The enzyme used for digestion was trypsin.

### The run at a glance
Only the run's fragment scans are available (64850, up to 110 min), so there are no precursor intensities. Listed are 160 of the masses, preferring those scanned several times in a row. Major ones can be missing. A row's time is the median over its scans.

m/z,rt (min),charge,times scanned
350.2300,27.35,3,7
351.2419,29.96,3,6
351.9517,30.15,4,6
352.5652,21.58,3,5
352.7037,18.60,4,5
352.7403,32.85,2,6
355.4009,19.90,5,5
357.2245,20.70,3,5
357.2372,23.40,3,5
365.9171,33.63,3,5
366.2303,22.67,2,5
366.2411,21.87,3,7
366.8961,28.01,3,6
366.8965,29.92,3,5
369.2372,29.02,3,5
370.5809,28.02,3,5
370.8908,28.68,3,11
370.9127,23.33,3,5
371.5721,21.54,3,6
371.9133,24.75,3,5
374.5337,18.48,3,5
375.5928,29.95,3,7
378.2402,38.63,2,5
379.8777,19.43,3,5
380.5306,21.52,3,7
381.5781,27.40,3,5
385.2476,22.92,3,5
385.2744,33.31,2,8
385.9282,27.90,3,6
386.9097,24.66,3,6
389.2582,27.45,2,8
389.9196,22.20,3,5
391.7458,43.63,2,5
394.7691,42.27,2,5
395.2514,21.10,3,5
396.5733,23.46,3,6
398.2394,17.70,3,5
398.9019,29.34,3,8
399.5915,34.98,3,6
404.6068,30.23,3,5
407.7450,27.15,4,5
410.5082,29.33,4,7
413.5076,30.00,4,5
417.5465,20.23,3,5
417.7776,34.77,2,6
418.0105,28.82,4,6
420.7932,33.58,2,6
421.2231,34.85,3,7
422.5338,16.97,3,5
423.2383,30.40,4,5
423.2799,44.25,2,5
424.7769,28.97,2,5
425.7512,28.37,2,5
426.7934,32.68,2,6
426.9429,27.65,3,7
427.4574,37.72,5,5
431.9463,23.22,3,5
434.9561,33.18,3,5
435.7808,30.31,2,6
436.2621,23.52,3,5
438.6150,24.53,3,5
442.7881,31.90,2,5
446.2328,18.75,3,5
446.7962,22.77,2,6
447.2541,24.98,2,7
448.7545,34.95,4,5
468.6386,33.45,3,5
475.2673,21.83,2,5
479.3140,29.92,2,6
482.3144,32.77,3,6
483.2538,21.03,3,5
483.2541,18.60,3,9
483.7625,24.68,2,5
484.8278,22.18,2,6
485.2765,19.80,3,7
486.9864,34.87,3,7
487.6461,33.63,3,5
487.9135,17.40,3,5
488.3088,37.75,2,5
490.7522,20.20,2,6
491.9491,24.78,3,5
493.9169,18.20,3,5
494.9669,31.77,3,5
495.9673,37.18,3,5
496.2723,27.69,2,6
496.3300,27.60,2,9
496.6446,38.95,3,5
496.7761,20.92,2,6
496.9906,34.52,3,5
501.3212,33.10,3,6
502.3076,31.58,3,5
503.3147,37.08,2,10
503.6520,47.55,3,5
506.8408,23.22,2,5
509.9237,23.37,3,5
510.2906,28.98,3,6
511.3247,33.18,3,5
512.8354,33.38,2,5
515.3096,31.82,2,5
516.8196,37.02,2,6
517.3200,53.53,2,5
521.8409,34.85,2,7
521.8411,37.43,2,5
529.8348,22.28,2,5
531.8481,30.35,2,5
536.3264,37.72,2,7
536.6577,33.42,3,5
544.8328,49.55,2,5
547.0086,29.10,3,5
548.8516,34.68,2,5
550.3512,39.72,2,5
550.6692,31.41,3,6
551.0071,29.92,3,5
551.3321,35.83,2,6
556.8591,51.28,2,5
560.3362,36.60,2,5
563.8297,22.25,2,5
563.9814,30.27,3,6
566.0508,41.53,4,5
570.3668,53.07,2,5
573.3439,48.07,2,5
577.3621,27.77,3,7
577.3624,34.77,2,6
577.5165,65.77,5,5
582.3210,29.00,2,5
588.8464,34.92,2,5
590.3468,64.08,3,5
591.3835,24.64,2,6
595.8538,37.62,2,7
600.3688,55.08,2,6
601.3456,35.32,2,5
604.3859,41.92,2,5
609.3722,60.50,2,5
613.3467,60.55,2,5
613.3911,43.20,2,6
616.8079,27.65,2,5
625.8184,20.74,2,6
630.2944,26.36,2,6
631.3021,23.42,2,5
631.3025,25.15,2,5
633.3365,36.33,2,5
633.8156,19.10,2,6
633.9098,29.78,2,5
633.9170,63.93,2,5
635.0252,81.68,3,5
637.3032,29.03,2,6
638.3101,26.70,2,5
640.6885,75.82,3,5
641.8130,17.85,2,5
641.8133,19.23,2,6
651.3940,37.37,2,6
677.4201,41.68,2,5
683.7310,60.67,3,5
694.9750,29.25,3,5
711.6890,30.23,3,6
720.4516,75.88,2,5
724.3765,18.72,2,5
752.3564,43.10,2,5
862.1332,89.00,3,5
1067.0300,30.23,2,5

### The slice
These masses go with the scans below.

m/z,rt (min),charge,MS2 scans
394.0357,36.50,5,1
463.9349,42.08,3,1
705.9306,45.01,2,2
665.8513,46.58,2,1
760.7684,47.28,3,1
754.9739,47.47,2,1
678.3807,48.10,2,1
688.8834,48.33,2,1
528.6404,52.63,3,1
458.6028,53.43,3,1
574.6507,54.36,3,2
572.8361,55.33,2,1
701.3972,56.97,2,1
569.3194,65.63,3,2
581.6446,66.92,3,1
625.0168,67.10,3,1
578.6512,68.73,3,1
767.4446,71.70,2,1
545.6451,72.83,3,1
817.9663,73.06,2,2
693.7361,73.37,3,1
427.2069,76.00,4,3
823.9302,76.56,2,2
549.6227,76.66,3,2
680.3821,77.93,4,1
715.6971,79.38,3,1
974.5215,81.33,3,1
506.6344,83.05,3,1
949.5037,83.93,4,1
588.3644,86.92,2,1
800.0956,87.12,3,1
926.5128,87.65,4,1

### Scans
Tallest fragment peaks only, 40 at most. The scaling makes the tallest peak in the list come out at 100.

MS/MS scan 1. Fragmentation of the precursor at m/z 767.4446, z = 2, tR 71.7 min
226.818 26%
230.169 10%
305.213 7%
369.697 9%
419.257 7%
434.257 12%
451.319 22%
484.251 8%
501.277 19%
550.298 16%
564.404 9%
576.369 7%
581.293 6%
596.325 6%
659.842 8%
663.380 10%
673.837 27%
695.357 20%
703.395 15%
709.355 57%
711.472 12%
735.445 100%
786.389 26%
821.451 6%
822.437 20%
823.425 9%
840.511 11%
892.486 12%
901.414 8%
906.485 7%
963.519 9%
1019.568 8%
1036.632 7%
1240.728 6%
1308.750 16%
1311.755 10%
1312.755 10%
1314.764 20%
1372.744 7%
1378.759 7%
Peptide call: [TMTpro]-EM[Oxidation]IEFLK[TMTpro] (prob. 90%)
Annotation:
ion	m/z
whole tag	305.21
b1	434.26
y1	451.32
y2	564.40
b2	581.29
y3	711.47
prec-CH4SO++	735.45
b4	823.43
y4	840.51
b5-CH4SO	906.49
b6-CH4SO	1019.57
y6-CH4SO	1036.63

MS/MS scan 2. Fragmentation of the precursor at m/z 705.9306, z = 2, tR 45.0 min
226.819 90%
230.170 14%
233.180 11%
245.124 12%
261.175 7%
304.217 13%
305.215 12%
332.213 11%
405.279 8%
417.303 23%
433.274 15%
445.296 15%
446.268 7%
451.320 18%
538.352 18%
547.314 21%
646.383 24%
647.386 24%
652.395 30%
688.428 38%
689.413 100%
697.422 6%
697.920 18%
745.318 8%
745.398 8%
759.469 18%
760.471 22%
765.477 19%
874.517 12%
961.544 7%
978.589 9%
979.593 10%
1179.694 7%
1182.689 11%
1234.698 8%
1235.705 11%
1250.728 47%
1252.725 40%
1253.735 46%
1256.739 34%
Peptide call: [TMTpro]-QNVINSK[TMTpro] (prob. 65%); alternatively [TMTpro]-QNVLNSK[TMTpro] (prob. 35%)
Annotation (top candidate):
ion	m/z
whole tag	305.22
a1	405.28
b1	433.27
y1	451.32
y2	538.35
b2	547.31
b3	646.38
y3	652.40
prec-NH3++	697.42
b4	759.47
y4	765.48
y6	978.59
y6 isotope	979.59

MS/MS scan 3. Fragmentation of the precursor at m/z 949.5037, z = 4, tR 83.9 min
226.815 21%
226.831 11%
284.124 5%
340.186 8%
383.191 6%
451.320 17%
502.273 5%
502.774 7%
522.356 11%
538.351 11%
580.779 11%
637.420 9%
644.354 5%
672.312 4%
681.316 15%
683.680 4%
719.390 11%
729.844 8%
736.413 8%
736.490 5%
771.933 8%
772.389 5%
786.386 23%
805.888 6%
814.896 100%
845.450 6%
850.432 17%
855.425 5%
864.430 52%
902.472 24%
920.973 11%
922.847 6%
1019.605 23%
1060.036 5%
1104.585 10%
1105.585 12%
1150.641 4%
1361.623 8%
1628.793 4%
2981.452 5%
Peptide call: [TMTpro]-TFAQDVALHIAAM[Oxidation]NPM[Oxidation]AISSEQIPADVVSK[TMTpro] (prob. 90%)
Annotation:
ion	m/z
PAD internal	284.12
PADV internal	383.19
y1	451.32
y2	538.35
y3	637.42
b9++	644.35
b11++	736.41
y4	736.49
b12++	771.93
b13++	845.45
b5-NH3	850.43
b14++	902.47
y7	1019.61
b17++	1060.04
b8	1150.64

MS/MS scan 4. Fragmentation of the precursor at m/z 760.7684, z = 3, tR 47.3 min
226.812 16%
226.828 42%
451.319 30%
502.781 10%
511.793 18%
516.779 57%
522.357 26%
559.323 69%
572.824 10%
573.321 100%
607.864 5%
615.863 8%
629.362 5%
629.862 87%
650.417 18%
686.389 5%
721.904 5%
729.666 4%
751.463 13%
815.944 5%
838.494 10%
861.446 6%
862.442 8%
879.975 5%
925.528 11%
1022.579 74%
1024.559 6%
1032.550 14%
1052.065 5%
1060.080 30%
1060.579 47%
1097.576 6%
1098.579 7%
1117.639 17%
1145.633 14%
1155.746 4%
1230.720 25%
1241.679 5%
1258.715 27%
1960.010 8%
Peptide call: [TMTpro]-GGRGASQNIIPSSTGAAK[TMTpro] (prob. 99%)
Annotation:
ion	m/z
y1	451.32
y8++	511.79
b8++	516.78
y2	522.36
b9++	573.32
b10++	629.86
y4	650.42
b5-NH3	686.39
b12++	721.90
y5	751.46
b14++	815.94
y6	838.49
b16++	879.98
y7	925.53
y8	1022.58
b8	1032.55
a9	1117.64
b9	1145.63
a10	1230.72
b10	1258.72

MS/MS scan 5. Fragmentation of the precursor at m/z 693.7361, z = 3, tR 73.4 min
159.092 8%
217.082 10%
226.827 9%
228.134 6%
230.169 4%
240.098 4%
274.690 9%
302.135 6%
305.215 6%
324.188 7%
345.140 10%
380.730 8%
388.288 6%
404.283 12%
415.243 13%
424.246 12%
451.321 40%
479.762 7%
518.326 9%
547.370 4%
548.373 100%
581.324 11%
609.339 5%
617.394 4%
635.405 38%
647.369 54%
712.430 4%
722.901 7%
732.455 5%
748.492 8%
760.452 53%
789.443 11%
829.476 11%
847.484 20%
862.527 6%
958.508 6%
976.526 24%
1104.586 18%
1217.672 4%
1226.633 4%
Peptide call: [TMTpro]-VNEISEQLNLSPK[TMTpro] (prob. 99%)
Annotation:
ion	m/z
SE internal	217.08
LN internal	228.13
y2++	274.69
whole tag	305.22
SEQ internal	345.14
b1	404.28
y1	451.32
b2	518.33
y2	548.37
y3-H2O	617.39
y3	635.41
b3	647.37
a4	732.46
y4	748.49
b4	760.45
b5-H2O	829.48
b5	847.48
y5	862.53
b6	976.53
b7	1104.59
b8	1217.67

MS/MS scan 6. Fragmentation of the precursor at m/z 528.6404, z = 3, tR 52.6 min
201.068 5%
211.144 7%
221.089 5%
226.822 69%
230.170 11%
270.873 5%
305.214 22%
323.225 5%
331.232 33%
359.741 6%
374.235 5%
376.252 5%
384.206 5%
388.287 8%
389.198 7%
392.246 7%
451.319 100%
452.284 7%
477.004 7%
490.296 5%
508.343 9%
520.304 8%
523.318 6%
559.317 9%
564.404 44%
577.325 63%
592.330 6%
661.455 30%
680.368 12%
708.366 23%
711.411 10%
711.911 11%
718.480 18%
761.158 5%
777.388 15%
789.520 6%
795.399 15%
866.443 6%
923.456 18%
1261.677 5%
Peptide call: [TMTpro]-SQGMSAGPLK[TMTpro] (prob. 99%)
Annotation:
ion	m/z
PL internal	211.14
whole tag	305.21
y3++	331.23
y4++	359.74
b1	392.25
y1	451.32
b2	520.30
b3-H2O	559.32
y2	564.40
b3	577.33
y3	661.46
a4	680.37
b4	708.37
y4	718.48
b5-H2O	777.39
y5	789.52
b5	795.40
b6	866.44
b7	923.46

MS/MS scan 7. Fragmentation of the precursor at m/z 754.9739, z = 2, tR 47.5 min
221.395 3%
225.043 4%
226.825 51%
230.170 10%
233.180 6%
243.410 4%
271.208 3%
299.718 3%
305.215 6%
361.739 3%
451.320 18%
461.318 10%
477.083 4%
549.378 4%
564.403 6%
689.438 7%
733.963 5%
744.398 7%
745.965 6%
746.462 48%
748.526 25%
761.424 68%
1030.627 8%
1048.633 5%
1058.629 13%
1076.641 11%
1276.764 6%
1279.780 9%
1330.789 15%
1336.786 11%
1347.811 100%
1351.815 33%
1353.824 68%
Peptide call: [TMTpro]-RANDIALK[TMTpro] (prob. 95%)
Annotation:
ion	m/z
whole tag	305.22
y1	451.32
b1	461.32
y2	564.40
b4-NH3	744.40
prec-H2O++	745.97
prec-NH3++	746.46
y4	748.53
b4	761.42
y7-H2O	1030.63
y7	1048.63
b7	1058.63

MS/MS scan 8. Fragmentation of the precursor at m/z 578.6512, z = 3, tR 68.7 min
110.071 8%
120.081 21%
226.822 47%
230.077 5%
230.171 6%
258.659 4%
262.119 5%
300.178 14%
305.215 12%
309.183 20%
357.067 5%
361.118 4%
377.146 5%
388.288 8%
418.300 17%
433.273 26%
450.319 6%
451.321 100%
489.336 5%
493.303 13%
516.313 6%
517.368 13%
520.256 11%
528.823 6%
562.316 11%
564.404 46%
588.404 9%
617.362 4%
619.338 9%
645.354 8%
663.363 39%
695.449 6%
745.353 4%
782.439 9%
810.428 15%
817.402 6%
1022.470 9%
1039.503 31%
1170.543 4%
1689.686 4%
Peptide call: [TMTpro]-QT[Formyl]TFNDMIK[TMTpro] (prob. 70%); alternatively [TMTpro]-QTT[Formyl]FNDMIK[TMTpro] (prob. 20%)
Annotation (top candidate):
ion	m/z
imm. F	120.08
ND internal	230.08
FN internal	262.12
whole tag	305.22
NDM internal	361.12
FND internal	377.15
b1	433.27
y1	451.32
b2	562.32
y2	564.40
b3-H2O	645.35
b3	663.36
y3	695.45
a4	782.44
b4	810.43
b6-NH3	1022.47
b6	1039.50
b7	1170.54

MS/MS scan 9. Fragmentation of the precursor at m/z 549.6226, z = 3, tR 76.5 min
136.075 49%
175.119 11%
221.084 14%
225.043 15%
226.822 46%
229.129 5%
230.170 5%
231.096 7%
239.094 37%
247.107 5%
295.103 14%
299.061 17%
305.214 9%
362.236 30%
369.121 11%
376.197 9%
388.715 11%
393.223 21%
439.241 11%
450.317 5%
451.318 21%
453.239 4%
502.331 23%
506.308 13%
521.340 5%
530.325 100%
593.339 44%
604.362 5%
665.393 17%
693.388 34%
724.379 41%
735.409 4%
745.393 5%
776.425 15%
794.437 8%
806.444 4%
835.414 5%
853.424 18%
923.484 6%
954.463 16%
Peptide call: [TMTpro]-GPAYTEMSLFAR (prob. 99%)
Annotation:
ion	m/z
imm. Y	136.08
y1	175.12
y2-NH3	229.13
TE internal	231.10
whole tag	305.21
b1	362.24
y3-NH3	376.20
y3	393.22
a3	502.33
y4	506.31
b3	530.33
y5	593.34
a4	665.39
b4	693.39
y6	724.38
b5-H2O	776.43
b5	794.44
y7-H2O	835.41
y7	853.42
b6	923.48
y8	954.46

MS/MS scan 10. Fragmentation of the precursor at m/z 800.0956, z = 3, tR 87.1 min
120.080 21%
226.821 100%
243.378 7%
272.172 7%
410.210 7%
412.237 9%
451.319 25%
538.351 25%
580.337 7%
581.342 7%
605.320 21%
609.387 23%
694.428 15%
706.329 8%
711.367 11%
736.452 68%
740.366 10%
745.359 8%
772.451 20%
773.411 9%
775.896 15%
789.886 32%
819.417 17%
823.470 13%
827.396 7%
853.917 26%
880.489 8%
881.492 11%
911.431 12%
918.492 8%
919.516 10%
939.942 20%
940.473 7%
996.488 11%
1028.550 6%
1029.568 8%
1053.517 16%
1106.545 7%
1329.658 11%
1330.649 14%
Peptide call: [TMTpro]-DDNGIVQLWLISPQGGEPR (prob. 90%)
Annotation:
ion	m/z
y2	272.17
b4	706.33
y7	740.37
b5	819.42
y8	827.40
b6	918.49
y9	940.47
b7-H2O	1028.55
Likely interfering peptide: [TMTpro]-DANPAFADLM[Oxidation]FEQNGLNLFYASK[TMTpro] [z=4] - y1 451.32, y2 538.35, b3 605.32, y3 609.39, y4 772.45, b5 773.41, y5 919.52, b8 1106.55

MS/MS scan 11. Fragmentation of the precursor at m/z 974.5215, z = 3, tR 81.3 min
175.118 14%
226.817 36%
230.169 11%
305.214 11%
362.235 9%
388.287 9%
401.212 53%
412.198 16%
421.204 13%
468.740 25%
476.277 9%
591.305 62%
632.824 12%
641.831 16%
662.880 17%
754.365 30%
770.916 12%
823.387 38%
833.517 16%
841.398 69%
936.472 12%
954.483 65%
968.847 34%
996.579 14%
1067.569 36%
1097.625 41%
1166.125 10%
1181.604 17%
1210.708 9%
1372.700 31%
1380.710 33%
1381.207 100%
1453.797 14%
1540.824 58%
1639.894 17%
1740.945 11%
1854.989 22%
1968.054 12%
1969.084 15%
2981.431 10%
Peptide call: [TMTpro]-GNDYSILNTVSENLTYK[TMTpro]PER (prob. 99%)
Annotation:
ion	m/z
y1	175.12
whole tag	305.21
b1	362.24
y3	401.21
b2	476.28
b3	591.31
y8++	662.88
b4	754.37
y10++	770.92
b5-H2O	823.39
y4	833.52
b5	841.40
b6-H2O	936.47
b6	954.48
prec-NH3+++	968.85
y5	996.58
b7	1067.57
y6	1097.63
y17++	1166.13
b8	1181.60
y7	1210.71
y9	1453.80
y10	1540.82
y11	1639.89
y12	1740.95
y13	1854.99
y14	1968.05

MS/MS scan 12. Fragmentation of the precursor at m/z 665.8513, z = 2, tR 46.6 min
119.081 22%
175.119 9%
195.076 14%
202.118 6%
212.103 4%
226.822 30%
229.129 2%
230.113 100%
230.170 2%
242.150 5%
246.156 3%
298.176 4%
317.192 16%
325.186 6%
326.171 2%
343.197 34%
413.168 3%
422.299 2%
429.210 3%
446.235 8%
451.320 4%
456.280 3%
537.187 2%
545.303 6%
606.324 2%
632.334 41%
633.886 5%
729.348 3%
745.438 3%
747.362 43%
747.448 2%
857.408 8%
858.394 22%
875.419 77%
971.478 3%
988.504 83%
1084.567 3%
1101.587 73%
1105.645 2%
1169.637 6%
Peptide call: TQLLQDSVEAAR (prob. 99%)
Annotation:
ion	m/z
y1	175.12
a2	202.12
b2-H2O	212.10
y2-NH3	229.13
b2	230.11
QL internal	242.15
y2	246.16
y3	317.19
b3-H2O	325.19
b3-NH3	326.17
b3	343.20
y4-NH3	429.21
y4	446.24
b4	456.28
y5	545.30
y11-H2O++	606.32
y6	632.33
y7-H2O	729.35
y7	747.36
y8-H2O	857.41
y8-NH3	858.39
y8	875.42
y9-NH3	971.48
y9	988.50
y10-NH3	1084.57
y10	1101.59

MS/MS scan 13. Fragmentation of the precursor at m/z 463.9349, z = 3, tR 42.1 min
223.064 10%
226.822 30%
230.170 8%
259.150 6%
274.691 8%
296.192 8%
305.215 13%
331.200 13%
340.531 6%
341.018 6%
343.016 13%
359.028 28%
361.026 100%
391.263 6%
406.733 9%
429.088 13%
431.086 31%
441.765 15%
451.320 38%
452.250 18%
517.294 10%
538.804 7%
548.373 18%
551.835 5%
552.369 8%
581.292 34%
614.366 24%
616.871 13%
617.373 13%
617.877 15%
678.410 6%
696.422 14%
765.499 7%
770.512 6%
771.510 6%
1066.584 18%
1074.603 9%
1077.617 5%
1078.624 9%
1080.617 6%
Peptide call: [TMTpro]-M[Oxidation]ELSGTK[TMTpro] (prob. 99%)
Annotation:
ion	m/z
y3-H2O++	296.19
whole tag	305.22
y1	451.32
b1	452.25
b2-CH4SO	517.29
y2	552.37
b2	581.29
y4-H2O	678.41
y4	696.42

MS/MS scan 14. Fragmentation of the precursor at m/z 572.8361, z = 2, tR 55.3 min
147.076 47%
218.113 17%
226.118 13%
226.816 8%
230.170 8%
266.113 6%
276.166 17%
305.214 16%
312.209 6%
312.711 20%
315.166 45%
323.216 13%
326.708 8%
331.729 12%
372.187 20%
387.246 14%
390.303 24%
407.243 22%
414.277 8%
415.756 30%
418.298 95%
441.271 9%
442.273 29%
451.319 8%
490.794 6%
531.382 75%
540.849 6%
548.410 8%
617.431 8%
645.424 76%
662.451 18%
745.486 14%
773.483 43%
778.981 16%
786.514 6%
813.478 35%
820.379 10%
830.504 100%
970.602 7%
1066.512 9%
Peptide call: [TMTpro]-LLNQGPAQ (prob. 99%)
Annotation:
ion	m/z
y1	147.08
y2	218.11
GPA internal	226.12
whole tag	305.21
y3	315.17
y4	372.19
a1	390.30
b1	418.30
b2	531.38
a3	617.43
b3	645.42
a4	745.49
b4	773.48
b5-NH3	813.48
b5	830.50

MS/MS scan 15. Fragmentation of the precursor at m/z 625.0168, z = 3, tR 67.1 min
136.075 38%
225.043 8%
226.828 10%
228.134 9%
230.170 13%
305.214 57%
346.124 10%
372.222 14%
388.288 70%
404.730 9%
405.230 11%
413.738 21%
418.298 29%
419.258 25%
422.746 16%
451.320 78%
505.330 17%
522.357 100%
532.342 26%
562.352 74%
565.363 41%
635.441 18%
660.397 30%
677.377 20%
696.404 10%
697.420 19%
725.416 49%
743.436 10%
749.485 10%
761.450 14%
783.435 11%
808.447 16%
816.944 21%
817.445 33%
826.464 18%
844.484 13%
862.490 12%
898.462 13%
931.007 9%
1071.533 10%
Peptide call: [TMTpro]-NLQTTLDSMNK[TMTpro] (prob. 99%)
Annotation:
ion	m/z
whole tag	305.21
b1	419.26
y1	451.32
b2	532.34
y2	565.36
b3	660.40
y3	696.40
b4-H2O	743.44
b4	761.45
y4	783.44
b5-H2O	844.48
b5	862.49
y5	898.46
Likely interfering peptide: [TMTpro]-LSGYTEDEK[TMTpro]LNIAK[TMTpro] [z=4] - b2 505.33, y2 522.36, b3 562.35, y3 635.44, b4 725.42, y4 749.49, b5 826.46

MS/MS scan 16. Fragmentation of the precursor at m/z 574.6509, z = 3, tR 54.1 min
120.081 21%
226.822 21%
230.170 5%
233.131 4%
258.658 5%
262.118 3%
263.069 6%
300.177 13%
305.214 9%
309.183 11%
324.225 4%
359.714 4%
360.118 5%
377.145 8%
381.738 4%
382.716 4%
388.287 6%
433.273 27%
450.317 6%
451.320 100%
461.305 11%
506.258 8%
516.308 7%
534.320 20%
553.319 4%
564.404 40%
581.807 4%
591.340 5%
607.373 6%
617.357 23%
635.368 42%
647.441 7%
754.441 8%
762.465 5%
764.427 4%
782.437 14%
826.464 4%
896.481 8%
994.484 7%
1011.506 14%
Peptide call: [TMTpro]-QTTFNDM[Oxidation]IK[TMTpro] (prob. 99%)
Annotation:
ion	m/z
imm. F	120.08
FN internal	262.12
DM[Oxidation] internal	263.07
whole tag	305.21
FND internal	377.15
b1	433.27
y1	451.32
b2-H2O	516.31
b2	534.32
prec-CH4SO+++	553.32
y2	564.40
a3	607.37
b3-H2O	617.36
b3	635.37
y3-CH4SO	647.44
a4	754.44
y4-CH4SO	762.47
b4-H2O	764.43
b4	782.44
y4	826.46
b5	896.48
b6-NH3	994.48
b6	1011.51

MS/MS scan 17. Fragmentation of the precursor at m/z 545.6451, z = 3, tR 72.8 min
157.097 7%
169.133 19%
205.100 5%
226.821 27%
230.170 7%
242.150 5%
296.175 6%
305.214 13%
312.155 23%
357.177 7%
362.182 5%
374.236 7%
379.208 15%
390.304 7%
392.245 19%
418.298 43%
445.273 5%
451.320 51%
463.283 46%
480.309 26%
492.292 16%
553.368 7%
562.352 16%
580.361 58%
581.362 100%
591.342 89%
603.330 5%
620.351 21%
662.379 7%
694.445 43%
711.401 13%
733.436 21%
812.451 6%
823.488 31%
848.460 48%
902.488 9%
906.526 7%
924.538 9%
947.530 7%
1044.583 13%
Peptide call: [TMTpro]-SAQPVDIQIFGR (prob. 99%)
Annotation:
ion	m/z
whole tag	305.21
PVD internal	312.16
DIQ internal	357.18
y3-NH3	362.18
y3	379.21
b1	392.25
b2-H2O	445.27
b2	463.28
y4	492.29
b3	591.34
y5-NH3	603.33
y5	620.35
y6	733.44
y7	848.46
b6	902.49
y8	947.53
y9	1044.58

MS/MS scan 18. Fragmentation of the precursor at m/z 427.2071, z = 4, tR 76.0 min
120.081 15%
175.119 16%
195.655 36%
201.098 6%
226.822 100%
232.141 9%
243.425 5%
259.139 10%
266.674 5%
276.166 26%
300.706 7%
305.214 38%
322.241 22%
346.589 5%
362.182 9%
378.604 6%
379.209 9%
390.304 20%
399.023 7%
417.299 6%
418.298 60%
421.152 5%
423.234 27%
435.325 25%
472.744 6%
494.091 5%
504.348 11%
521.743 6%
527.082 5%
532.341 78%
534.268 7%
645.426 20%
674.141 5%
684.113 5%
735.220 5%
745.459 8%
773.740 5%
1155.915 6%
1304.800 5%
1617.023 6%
Peptide call: no reliable match

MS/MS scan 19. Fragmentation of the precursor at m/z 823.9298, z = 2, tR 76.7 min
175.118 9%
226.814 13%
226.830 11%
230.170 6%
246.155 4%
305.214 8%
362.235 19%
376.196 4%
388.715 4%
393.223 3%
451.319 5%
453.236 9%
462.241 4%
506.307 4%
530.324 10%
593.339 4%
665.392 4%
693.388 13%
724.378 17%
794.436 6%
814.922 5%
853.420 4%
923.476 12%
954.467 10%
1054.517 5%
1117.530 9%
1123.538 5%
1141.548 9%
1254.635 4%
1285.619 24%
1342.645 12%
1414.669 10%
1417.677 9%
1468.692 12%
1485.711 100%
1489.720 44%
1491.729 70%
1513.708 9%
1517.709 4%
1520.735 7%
The same neutral mass as scan 9, at another charge and at about the same time. The peaks in common include scan 9's b6, y1, y3, y4, y5, y6, y7 and y8.
Peptide call: [TMTpro]-GPAYTEMSLFAR (prob. 99%)
Annotation:
ion	m/z
y1	175.12
y2	246.16
whole tag	305.21
b1	362.24
y3-NH3	376.20
y3	393.22
y4	506.31
b3	530.32
y5	593.34
a4	665.39
b4	693.39
y6	724.38
b5	794.44
prec-H2O++	814.92
y7	853.42
b6	923.48
y8	954.47
b7	1054.52
y9	1117.53
b8-H2O	1123.54
b8	1141.55
b9	1254.64
y11	1285.62

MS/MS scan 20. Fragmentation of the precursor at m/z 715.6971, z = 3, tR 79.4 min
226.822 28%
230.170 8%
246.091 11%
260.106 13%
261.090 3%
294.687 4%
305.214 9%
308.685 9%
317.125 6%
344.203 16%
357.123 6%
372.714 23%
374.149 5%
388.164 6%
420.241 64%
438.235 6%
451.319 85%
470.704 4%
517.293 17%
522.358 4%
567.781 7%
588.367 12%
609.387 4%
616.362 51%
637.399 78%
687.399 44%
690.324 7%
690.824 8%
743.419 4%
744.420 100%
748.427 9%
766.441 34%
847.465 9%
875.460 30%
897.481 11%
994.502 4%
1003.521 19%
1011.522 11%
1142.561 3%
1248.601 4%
Peptide call: [TMTpro]-DPVAGMQMNMEWK[TMTpro] (prob. 99%)
Annotation:
ion	m/z
MN internal	246.09
MQ internal	260.11
ME internal	261.09
whole tag	305.21
GMQ internal	317.13
QMN internal	374.15
AGMQ internal	388.16
b1	420.24
y1	451.32
b2	517.29
a3	588.37
b3	616.36
y2	637.40
b4	687.40
b5	744.42
y3-H2O	748.43
y3	766.44
a6	847.47
b6	875.46
y4	897.48
y5-NH3	994.50
b7	1003.52
y5	1011.52
y6	1142.56
b9	1248.60

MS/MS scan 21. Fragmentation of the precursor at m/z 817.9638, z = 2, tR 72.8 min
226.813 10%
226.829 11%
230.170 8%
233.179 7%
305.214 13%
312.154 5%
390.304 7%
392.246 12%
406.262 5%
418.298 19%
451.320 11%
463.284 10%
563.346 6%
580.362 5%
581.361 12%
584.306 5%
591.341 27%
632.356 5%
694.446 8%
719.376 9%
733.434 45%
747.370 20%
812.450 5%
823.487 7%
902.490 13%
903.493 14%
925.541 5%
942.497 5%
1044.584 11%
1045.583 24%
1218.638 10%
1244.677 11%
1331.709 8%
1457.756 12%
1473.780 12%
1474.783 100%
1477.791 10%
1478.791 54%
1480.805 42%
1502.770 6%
Same neutral mass as scan 17, at another charge and at about the same time. Recurring here: that scan's b1, b2, b3, b6, y6 and y9.
Peptide call: [TMTpro]-SAQPVDIQIFGR (prob. 90%)
Annotation:
ion	m/z
whole tag	305.21
PVD internal	312.15
b1	392.25
b2	463.28
a3	563.35
b3	591.34
y6	733.43
b6	902.49
b6 isotope	903.49
y9	1044.58

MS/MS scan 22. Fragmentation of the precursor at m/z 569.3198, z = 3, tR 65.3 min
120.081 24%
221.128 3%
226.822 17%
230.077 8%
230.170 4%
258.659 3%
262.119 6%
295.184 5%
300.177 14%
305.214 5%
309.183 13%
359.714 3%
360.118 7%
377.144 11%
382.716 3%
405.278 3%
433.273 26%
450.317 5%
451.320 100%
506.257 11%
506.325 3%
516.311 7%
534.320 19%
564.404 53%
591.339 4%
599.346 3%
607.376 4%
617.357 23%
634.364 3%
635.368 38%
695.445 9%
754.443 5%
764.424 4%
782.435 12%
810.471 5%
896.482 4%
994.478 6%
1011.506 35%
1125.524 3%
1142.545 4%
Compared with scan 16, this peptide measures about 15.99 Da lighter. The peaks in common include scan 16's b1, b2, b3, b4, b5, b6, y1 and y2. Shifted by that mass: scan 16's y4 to 810.47.
Peptide call: [TMTpro]-QTTFNDMIK[TMTpro] (prob. 99%)
Annotation:
ion	m/z
imm. F	120.08
ND internal	230.08
FN internal	262.12
whole tag	305.21
FND internal	377.14
a1	405.28
b1	433.27
y1	451.32
a2	506.33
b2-H2O	516.31
b2	534.32
y2	564.40
a3	607.38
b3-H2O	617.36
b3	635.37
y3	695.45
a4	754.44
b4-H2O	764.42
b4	782.44
y4	810.47
b5	896.48
b6-NH3	994.48
b6	1011.51
b7-NH3	1125.52
b7	1142.55

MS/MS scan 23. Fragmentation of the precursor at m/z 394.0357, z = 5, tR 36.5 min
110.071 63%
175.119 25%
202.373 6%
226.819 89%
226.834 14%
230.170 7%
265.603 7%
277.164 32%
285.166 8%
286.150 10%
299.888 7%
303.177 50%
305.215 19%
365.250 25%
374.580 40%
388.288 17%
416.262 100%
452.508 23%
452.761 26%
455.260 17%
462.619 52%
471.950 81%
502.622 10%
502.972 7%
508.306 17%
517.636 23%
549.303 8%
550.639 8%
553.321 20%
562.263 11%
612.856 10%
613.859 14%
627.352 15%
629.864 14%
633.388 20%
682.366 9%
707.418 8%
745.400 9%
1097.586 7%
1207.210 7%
Peptide call: [TMTpro]-RVK[TMTpro]EYEHLQR (prob. 99%)
Annotation:
ion	m/z
imm. H	110.07
y1	175.12
y4++	277.16
y2-H2O	285.17
y2-NH3	286.15
y2	303.18
whole tag	305.22
b4+++	374.58
y3	416.26
b6+++	471.95
y9+++	502.62
b7+++	517.64
y4	553.32
y5	682.37
b6++	707.42

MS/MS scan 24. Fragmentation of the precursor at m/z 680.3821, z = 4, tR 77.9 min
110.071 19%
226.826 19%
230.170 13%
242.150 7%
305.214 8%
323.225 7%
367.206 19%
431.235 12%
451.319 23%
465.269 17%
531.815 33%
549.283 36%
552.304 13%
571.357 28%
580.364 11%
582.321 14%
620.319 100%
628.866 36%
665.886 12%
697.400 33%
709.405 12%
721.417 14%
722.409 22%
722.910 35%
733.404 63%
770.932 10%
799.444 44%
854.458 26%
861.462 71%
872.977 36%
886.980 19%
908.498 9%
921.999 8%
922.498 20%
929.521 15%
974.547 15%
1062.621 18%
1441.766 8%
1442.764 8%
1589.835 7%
Peptide call: [TMTpro]-EDALQLFGFHDK[TMTpro]EEK[TMTpro] (prob. 90%)
Annotation:
ion	m/z
imm. H	110.07
LQ internal	242.15
whole tag	305.21
y1	451.32
y6+++	465.27
b2	549.28
y4++	571.36
y2	580.36
y9+++	582.32
b3	620.32
y5++	628.87
y6++	697.40
y3	709.41
b4	733.40
y7++	770.93
y8++	799.44
b5	861.46
y9++	872.98
y10++	929.52
b6	974.55

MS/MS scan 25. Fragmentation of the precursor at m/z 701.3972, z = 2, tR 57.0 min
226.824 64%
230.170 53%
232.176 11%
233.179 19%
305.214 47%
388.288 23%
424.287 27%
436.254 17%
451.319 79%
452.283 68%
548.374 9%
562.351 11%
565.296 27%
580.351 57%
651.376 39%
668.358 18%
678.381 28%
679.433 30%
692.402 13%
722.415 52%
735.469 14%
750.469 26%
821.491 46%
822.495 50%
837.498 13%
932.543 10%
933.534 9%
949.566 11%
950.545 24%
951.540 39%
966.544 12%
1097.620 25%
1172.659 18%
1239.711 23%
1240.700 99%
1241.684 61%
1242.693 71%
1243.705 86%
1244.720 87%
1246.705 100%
Peptide call: [TMTpro]-MELSGT[Formyl]K[TMTpro] (prob. 70%); alternatively [TMTpro]-MELS[Formyl]GTK[TMTpro] (prob. 20%)
Annotation (top candidate):
ion	m/z
whole tag	305.21
b1	436.25
y1	451.32
y2-H2O	562.35
b2	565.30
b3	678.38
y5	837.50
y6	966.54

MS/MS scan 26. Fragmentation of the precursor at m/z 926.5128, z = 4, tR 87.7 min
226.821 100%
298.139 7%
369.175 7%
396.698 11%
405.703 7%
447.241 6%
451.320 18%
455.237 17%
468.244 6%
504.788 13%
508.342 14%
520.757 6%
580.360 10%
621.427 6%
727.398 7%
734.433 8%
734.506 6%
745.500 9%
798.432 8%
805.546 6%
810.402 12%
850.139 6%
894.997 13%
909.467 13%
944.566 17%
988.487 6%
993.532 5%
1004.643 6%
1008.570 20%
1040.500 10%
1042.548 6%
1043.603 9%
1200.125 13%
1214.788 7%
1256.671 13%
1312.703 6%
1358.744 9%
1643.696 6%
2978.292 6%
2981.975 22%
Peptide call: [TMTpro]-AGTEM[Oxidation]VMPGDK[TMTpro]IEVSVELIAPIAM[Oxidation]EK[TMTpro] (prob. 90%)
Annotation:
ion	m/z
y1	451.32
y6++	504.79
y2	580.36
y3	727.40
y4-CH4SO	734.43
y4	798.43
b5	810.40
b6	909.47
y6-CH4SO	944.57
y6	1008.57
b7	1040.50
b19++	1312.70

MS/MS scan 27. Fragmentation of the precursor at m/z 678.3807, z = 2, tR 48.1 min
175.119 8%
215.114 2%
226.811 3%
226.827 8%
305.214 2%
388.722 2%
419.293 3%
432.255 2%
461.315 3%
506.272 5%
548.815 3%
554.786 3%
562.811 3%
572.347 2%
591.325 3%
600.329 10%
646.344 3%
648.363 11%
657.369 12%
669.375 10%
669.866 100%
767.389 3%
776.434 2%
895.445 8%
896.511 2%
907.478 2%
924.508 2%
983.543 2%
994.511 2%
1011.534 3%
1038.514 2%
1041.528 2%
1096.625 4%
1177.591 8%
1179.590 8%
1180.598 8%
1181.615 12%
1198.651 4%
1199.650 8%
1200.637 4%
Peptide call: [TMTpro]-RQFGMSIGR (prob. 99%)
Annotation:
ion	m/z
y1	175.12
y2-NH3	215.11
whole tag	305.21
b4-NH3++	388.72
y4	432.26
b1	461.32
b6++	506.27
b7++	562.81
b2-NH3	572.35
b8++	591.33
prec-H2O++	669.38
prec-NH3++	669.87
y7	767.39
b4-NH3	776.43
y8	895.45
a5	896.51
b5-NH3	907.48
b5	924.51
a6	983.54
b6-NH3	994.51
b6	1011.53

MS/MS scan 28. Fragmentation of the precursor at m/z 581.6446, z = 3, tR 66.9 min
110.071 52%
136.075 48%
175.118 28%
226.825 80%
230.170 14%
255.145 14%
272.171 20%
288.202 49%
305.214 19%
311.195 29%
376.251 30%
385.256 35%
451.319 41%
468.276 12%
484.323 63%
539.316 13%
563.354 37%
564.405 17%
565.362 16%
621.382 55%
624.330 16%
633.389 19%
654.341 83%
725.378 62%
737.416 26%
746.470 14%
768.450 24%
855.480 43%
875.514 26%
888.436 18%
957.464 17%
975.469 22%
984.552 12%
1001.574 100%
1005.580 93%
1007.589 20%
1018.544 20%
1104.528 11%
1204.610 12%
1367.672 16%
Peptide call: [TMTpro]-AYDAYSFHVLPR (prob. 99%)
Annotation:
ion	m/z
imm. H	110.07
imm. Y	136.08
y1	175.12
y2-NH3	255.15
y2	272.17
whole tag	305.21
y5++	311.20
b1	376.25
y3	385.26
y4	484.32
b2	539.32
y5	621.38
b3	654.34
b4	725.38
y6	768.45
y7	855.48
b5	888.44
b6-H2O	957.46
b6	975.47
y8	1018.54
b7-H2O	1104.53
y10	1204.61
y11	1367.67

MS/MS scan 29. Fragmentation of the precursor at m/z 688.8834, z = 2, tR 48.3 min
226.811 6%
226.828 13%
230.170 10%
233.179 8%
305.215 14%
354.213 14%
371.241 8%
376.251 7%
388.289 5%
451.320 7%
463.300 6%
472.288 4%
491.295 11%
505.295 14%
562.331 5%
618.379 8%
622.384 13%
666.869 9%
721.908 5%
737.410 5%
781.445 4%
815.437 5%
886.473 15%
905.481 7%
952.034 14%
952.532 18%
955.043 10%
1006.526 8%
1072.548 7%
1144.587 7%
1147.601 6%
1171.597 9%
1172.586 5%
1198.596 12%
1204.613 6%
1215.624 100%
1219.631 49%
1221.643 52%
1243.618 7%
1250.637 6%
Peptide call: [TMTpro]-WAQTNTPVR (prob. 99%)
Annotation:
ion	m/z
whole tag	305.22
y3-NH3	354.21
y3	371.24
a1	463.30
y4	472.29
b1	491.30
b2	562.33
y7	815.44
y8	886.47
b5	905.48
b6	1006.53

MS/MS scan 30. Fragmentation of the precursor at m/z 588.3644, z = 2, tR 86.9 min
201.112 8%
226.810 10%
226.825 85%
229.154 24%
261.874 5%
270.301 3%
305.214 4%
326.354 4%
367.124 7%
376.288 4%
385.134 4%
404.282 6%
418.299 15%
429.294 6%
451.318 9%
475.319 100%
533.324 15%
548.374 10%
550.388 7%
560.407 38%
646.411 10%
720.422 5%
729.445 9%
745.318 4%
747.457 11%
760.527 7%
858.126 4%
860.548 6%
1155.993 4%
Peptide call: [TMTpro]-VEITLSPL (prob. 90%)
Annotation:
ion	m/z
y2	229.15
whole tag	305.21
a1	376.29
b1	404.28
b2	533.32
b3	646.41
b4-H2O	729.45
b4	747.46
b5	860.55

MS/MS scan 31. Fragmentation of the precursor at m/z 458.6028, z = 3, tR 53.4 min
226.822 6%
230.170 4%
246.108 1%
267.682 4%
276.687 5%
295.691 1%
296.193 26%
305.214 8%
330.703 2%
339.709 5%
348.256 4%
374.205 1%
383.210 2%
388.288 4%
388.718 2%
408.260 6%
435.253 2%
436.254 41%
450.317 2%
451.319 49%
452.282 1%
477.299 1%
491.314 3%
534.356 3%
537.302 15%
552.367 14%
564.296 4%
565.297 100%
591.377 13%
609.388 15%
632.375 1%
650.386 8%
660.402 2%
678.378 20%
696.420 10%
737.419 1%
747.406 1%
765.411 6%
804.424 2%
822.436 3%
Relative to scan 13, this peptide measures about 16.00 Da lighter. Shared peaks include scan 13's y1, y2 and y4. Moved by the same mass: scan 13's b1 to 436.25, b2 to 565.30.
Peptide call: [TMTpro]-MELSGTK[TMTpro] (prob. 99%)
Annotation:
ion	m/z
SGT internal	246.11
y2-H2O++	267.68
y2++	276.69
y3-H2O++	296.19
whole tag	305.21
y4-H2O++	339.71
a1	408.26
b1	436.25
y1	451.32
y2-H2O	534.36
a2	537.30
y2	552.37
b2	565.30
y3-H2O	591.38
y3	609.39
a3	650.39
b3	678.38
y4	696.42
a4	737.42
b4-H2O	747.41
b4	765.41
b5-H2O	804.42
b5	822.44

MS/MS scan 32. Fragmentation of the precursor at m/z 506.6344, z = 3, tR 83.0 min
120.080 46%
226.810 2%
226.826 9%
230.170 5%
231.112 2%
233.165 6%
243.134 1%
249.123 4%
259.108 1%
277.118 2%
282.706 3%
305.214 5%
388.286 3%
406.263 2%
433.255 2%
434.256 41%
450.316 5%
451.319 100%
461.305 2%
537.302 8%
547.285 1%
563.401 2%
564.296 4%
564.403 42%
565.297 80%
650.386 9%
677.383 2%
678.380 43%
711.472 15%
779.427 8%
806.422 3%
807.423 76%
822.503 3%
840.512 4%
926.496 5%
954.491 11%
Against scan 1, the neutral mass is about 15.99 Da lighter. Recurring here: scan 1's b1, y1, y2, y3 and y4. Shifted by that mass: that scan's b2 to 565.30, b4 to 807.42.
Peptide call: [TMTpro]-EMIEFLK[TMTpro] (prob. 99%)
Annotation:
ion	m/z
imm. F	120.08
IE internal	243.13
EF-CO internal	249.12
EF-H2O internal	259.11
EF internal	277.12
y2++	282.71
whole tag	305.21
a1	406.26
b1	434.26
y1	451.32
a2	537.30
b2-H2O	547.29
y2	564.40
b2	565.30
a3	650.39
b3	678.38
y3	711.47
a4	779.43
b4	807.42
y4-H2O	822.50
y4	840.51
a5	926.50
b5	954.49

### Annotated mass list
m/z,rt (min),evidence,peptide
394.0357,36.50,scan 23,[TMTpro]-RVK[TMTpro]EYEHLQR
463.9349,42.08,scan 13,[TMTpro]-M[Oxidation]ELSGTK[TMTpro]
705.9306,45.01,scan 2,[TMTpro]-QNVINSK[TMTpro] (I or L uncertain)
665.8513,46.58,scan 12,TQLLQDSVEAAR
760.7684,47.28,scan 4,[TMTpro]-GGRGASQNIIPSSTGAAK[TMTpro]
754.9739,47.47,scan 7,[TMTpro]-RANDIALK[TMTpro]
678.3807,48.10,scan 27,[TMTpro]-RQFGMSIGR
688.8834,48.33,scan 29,[TMTpro]-WAQTNTPVR
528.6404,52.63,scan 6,[TMTpro]-SQGMSAGPLK[TMTpro]
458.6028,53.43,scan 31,[TMTpro]-MELSGTK[TMTpro]
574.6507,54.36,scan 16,[TMTpro]-QTTFNDM[Oxidation]IK[TMTpro]
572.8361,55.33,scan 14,[TMTpro]-LLNQGPAQ
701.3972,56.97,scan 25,[TMTpro]-MELSGT[Formyl]K[TMTpro] (site uncertain)
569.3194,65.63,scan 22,[TMTpro]-QTTFNDMIK[TMTpro]
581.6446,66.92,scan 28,[TMTpro]-AYDAYSFHVLPR
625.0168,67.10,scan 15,[TMTpro]-NLQTTLDSMNK[TMTpro]
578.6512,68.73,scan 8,[TMTpro]-QT[Formyl]TFNDMIK[TMTpro] (site uncertain)
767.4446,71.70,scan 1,[TMTpro]-EM[Oxidation]IEFLK[TMTpro]
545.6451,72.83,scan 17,[TMTpro]-SAQPVDIQIFGR
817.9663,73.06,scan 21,[TMTpro]-SAQPVDIQIFGR
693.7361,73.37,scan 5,[TMTpro]-VNEISEQLNLSPK[TMTpro]
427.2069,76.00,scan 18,unknown
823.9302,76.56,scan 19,[TMTpro]-GPAYTEMSLFAR
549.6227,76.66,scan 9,[TMTpro]-GPAYTEMSLFAR
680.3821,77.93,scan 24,[TMTpro]-EDALQLFGFHDK[TMTpro]EEK[TMTpro]
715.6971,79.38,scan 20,[TMTpro]-DPVAGMQMNMEWK[TMTpro]
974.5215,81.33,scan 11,[TMTpro]-GNDYSILNTVSENLTYK[TMTpro]PER
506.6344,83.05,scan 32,[TMTpro]-EMIEFLK[TMTpro]
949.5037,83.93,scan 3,[TMTpro]-TFAQDVALHIAAM[Oxidation]NPM[Oxidation]AISSEQIPADVVSK[TMTpro]
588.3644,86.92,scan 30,[TMTpro]-VEITLSPL
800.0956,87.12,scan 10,[TMTpro]-DDNGIVQLWLISPQGGEPR
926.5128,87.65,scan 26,[TMTpro]-AGTEM[Oxidation]VMPGDK[TMTpro]IEVSVELIAPIAM[Oxidation]EK[TMTpro]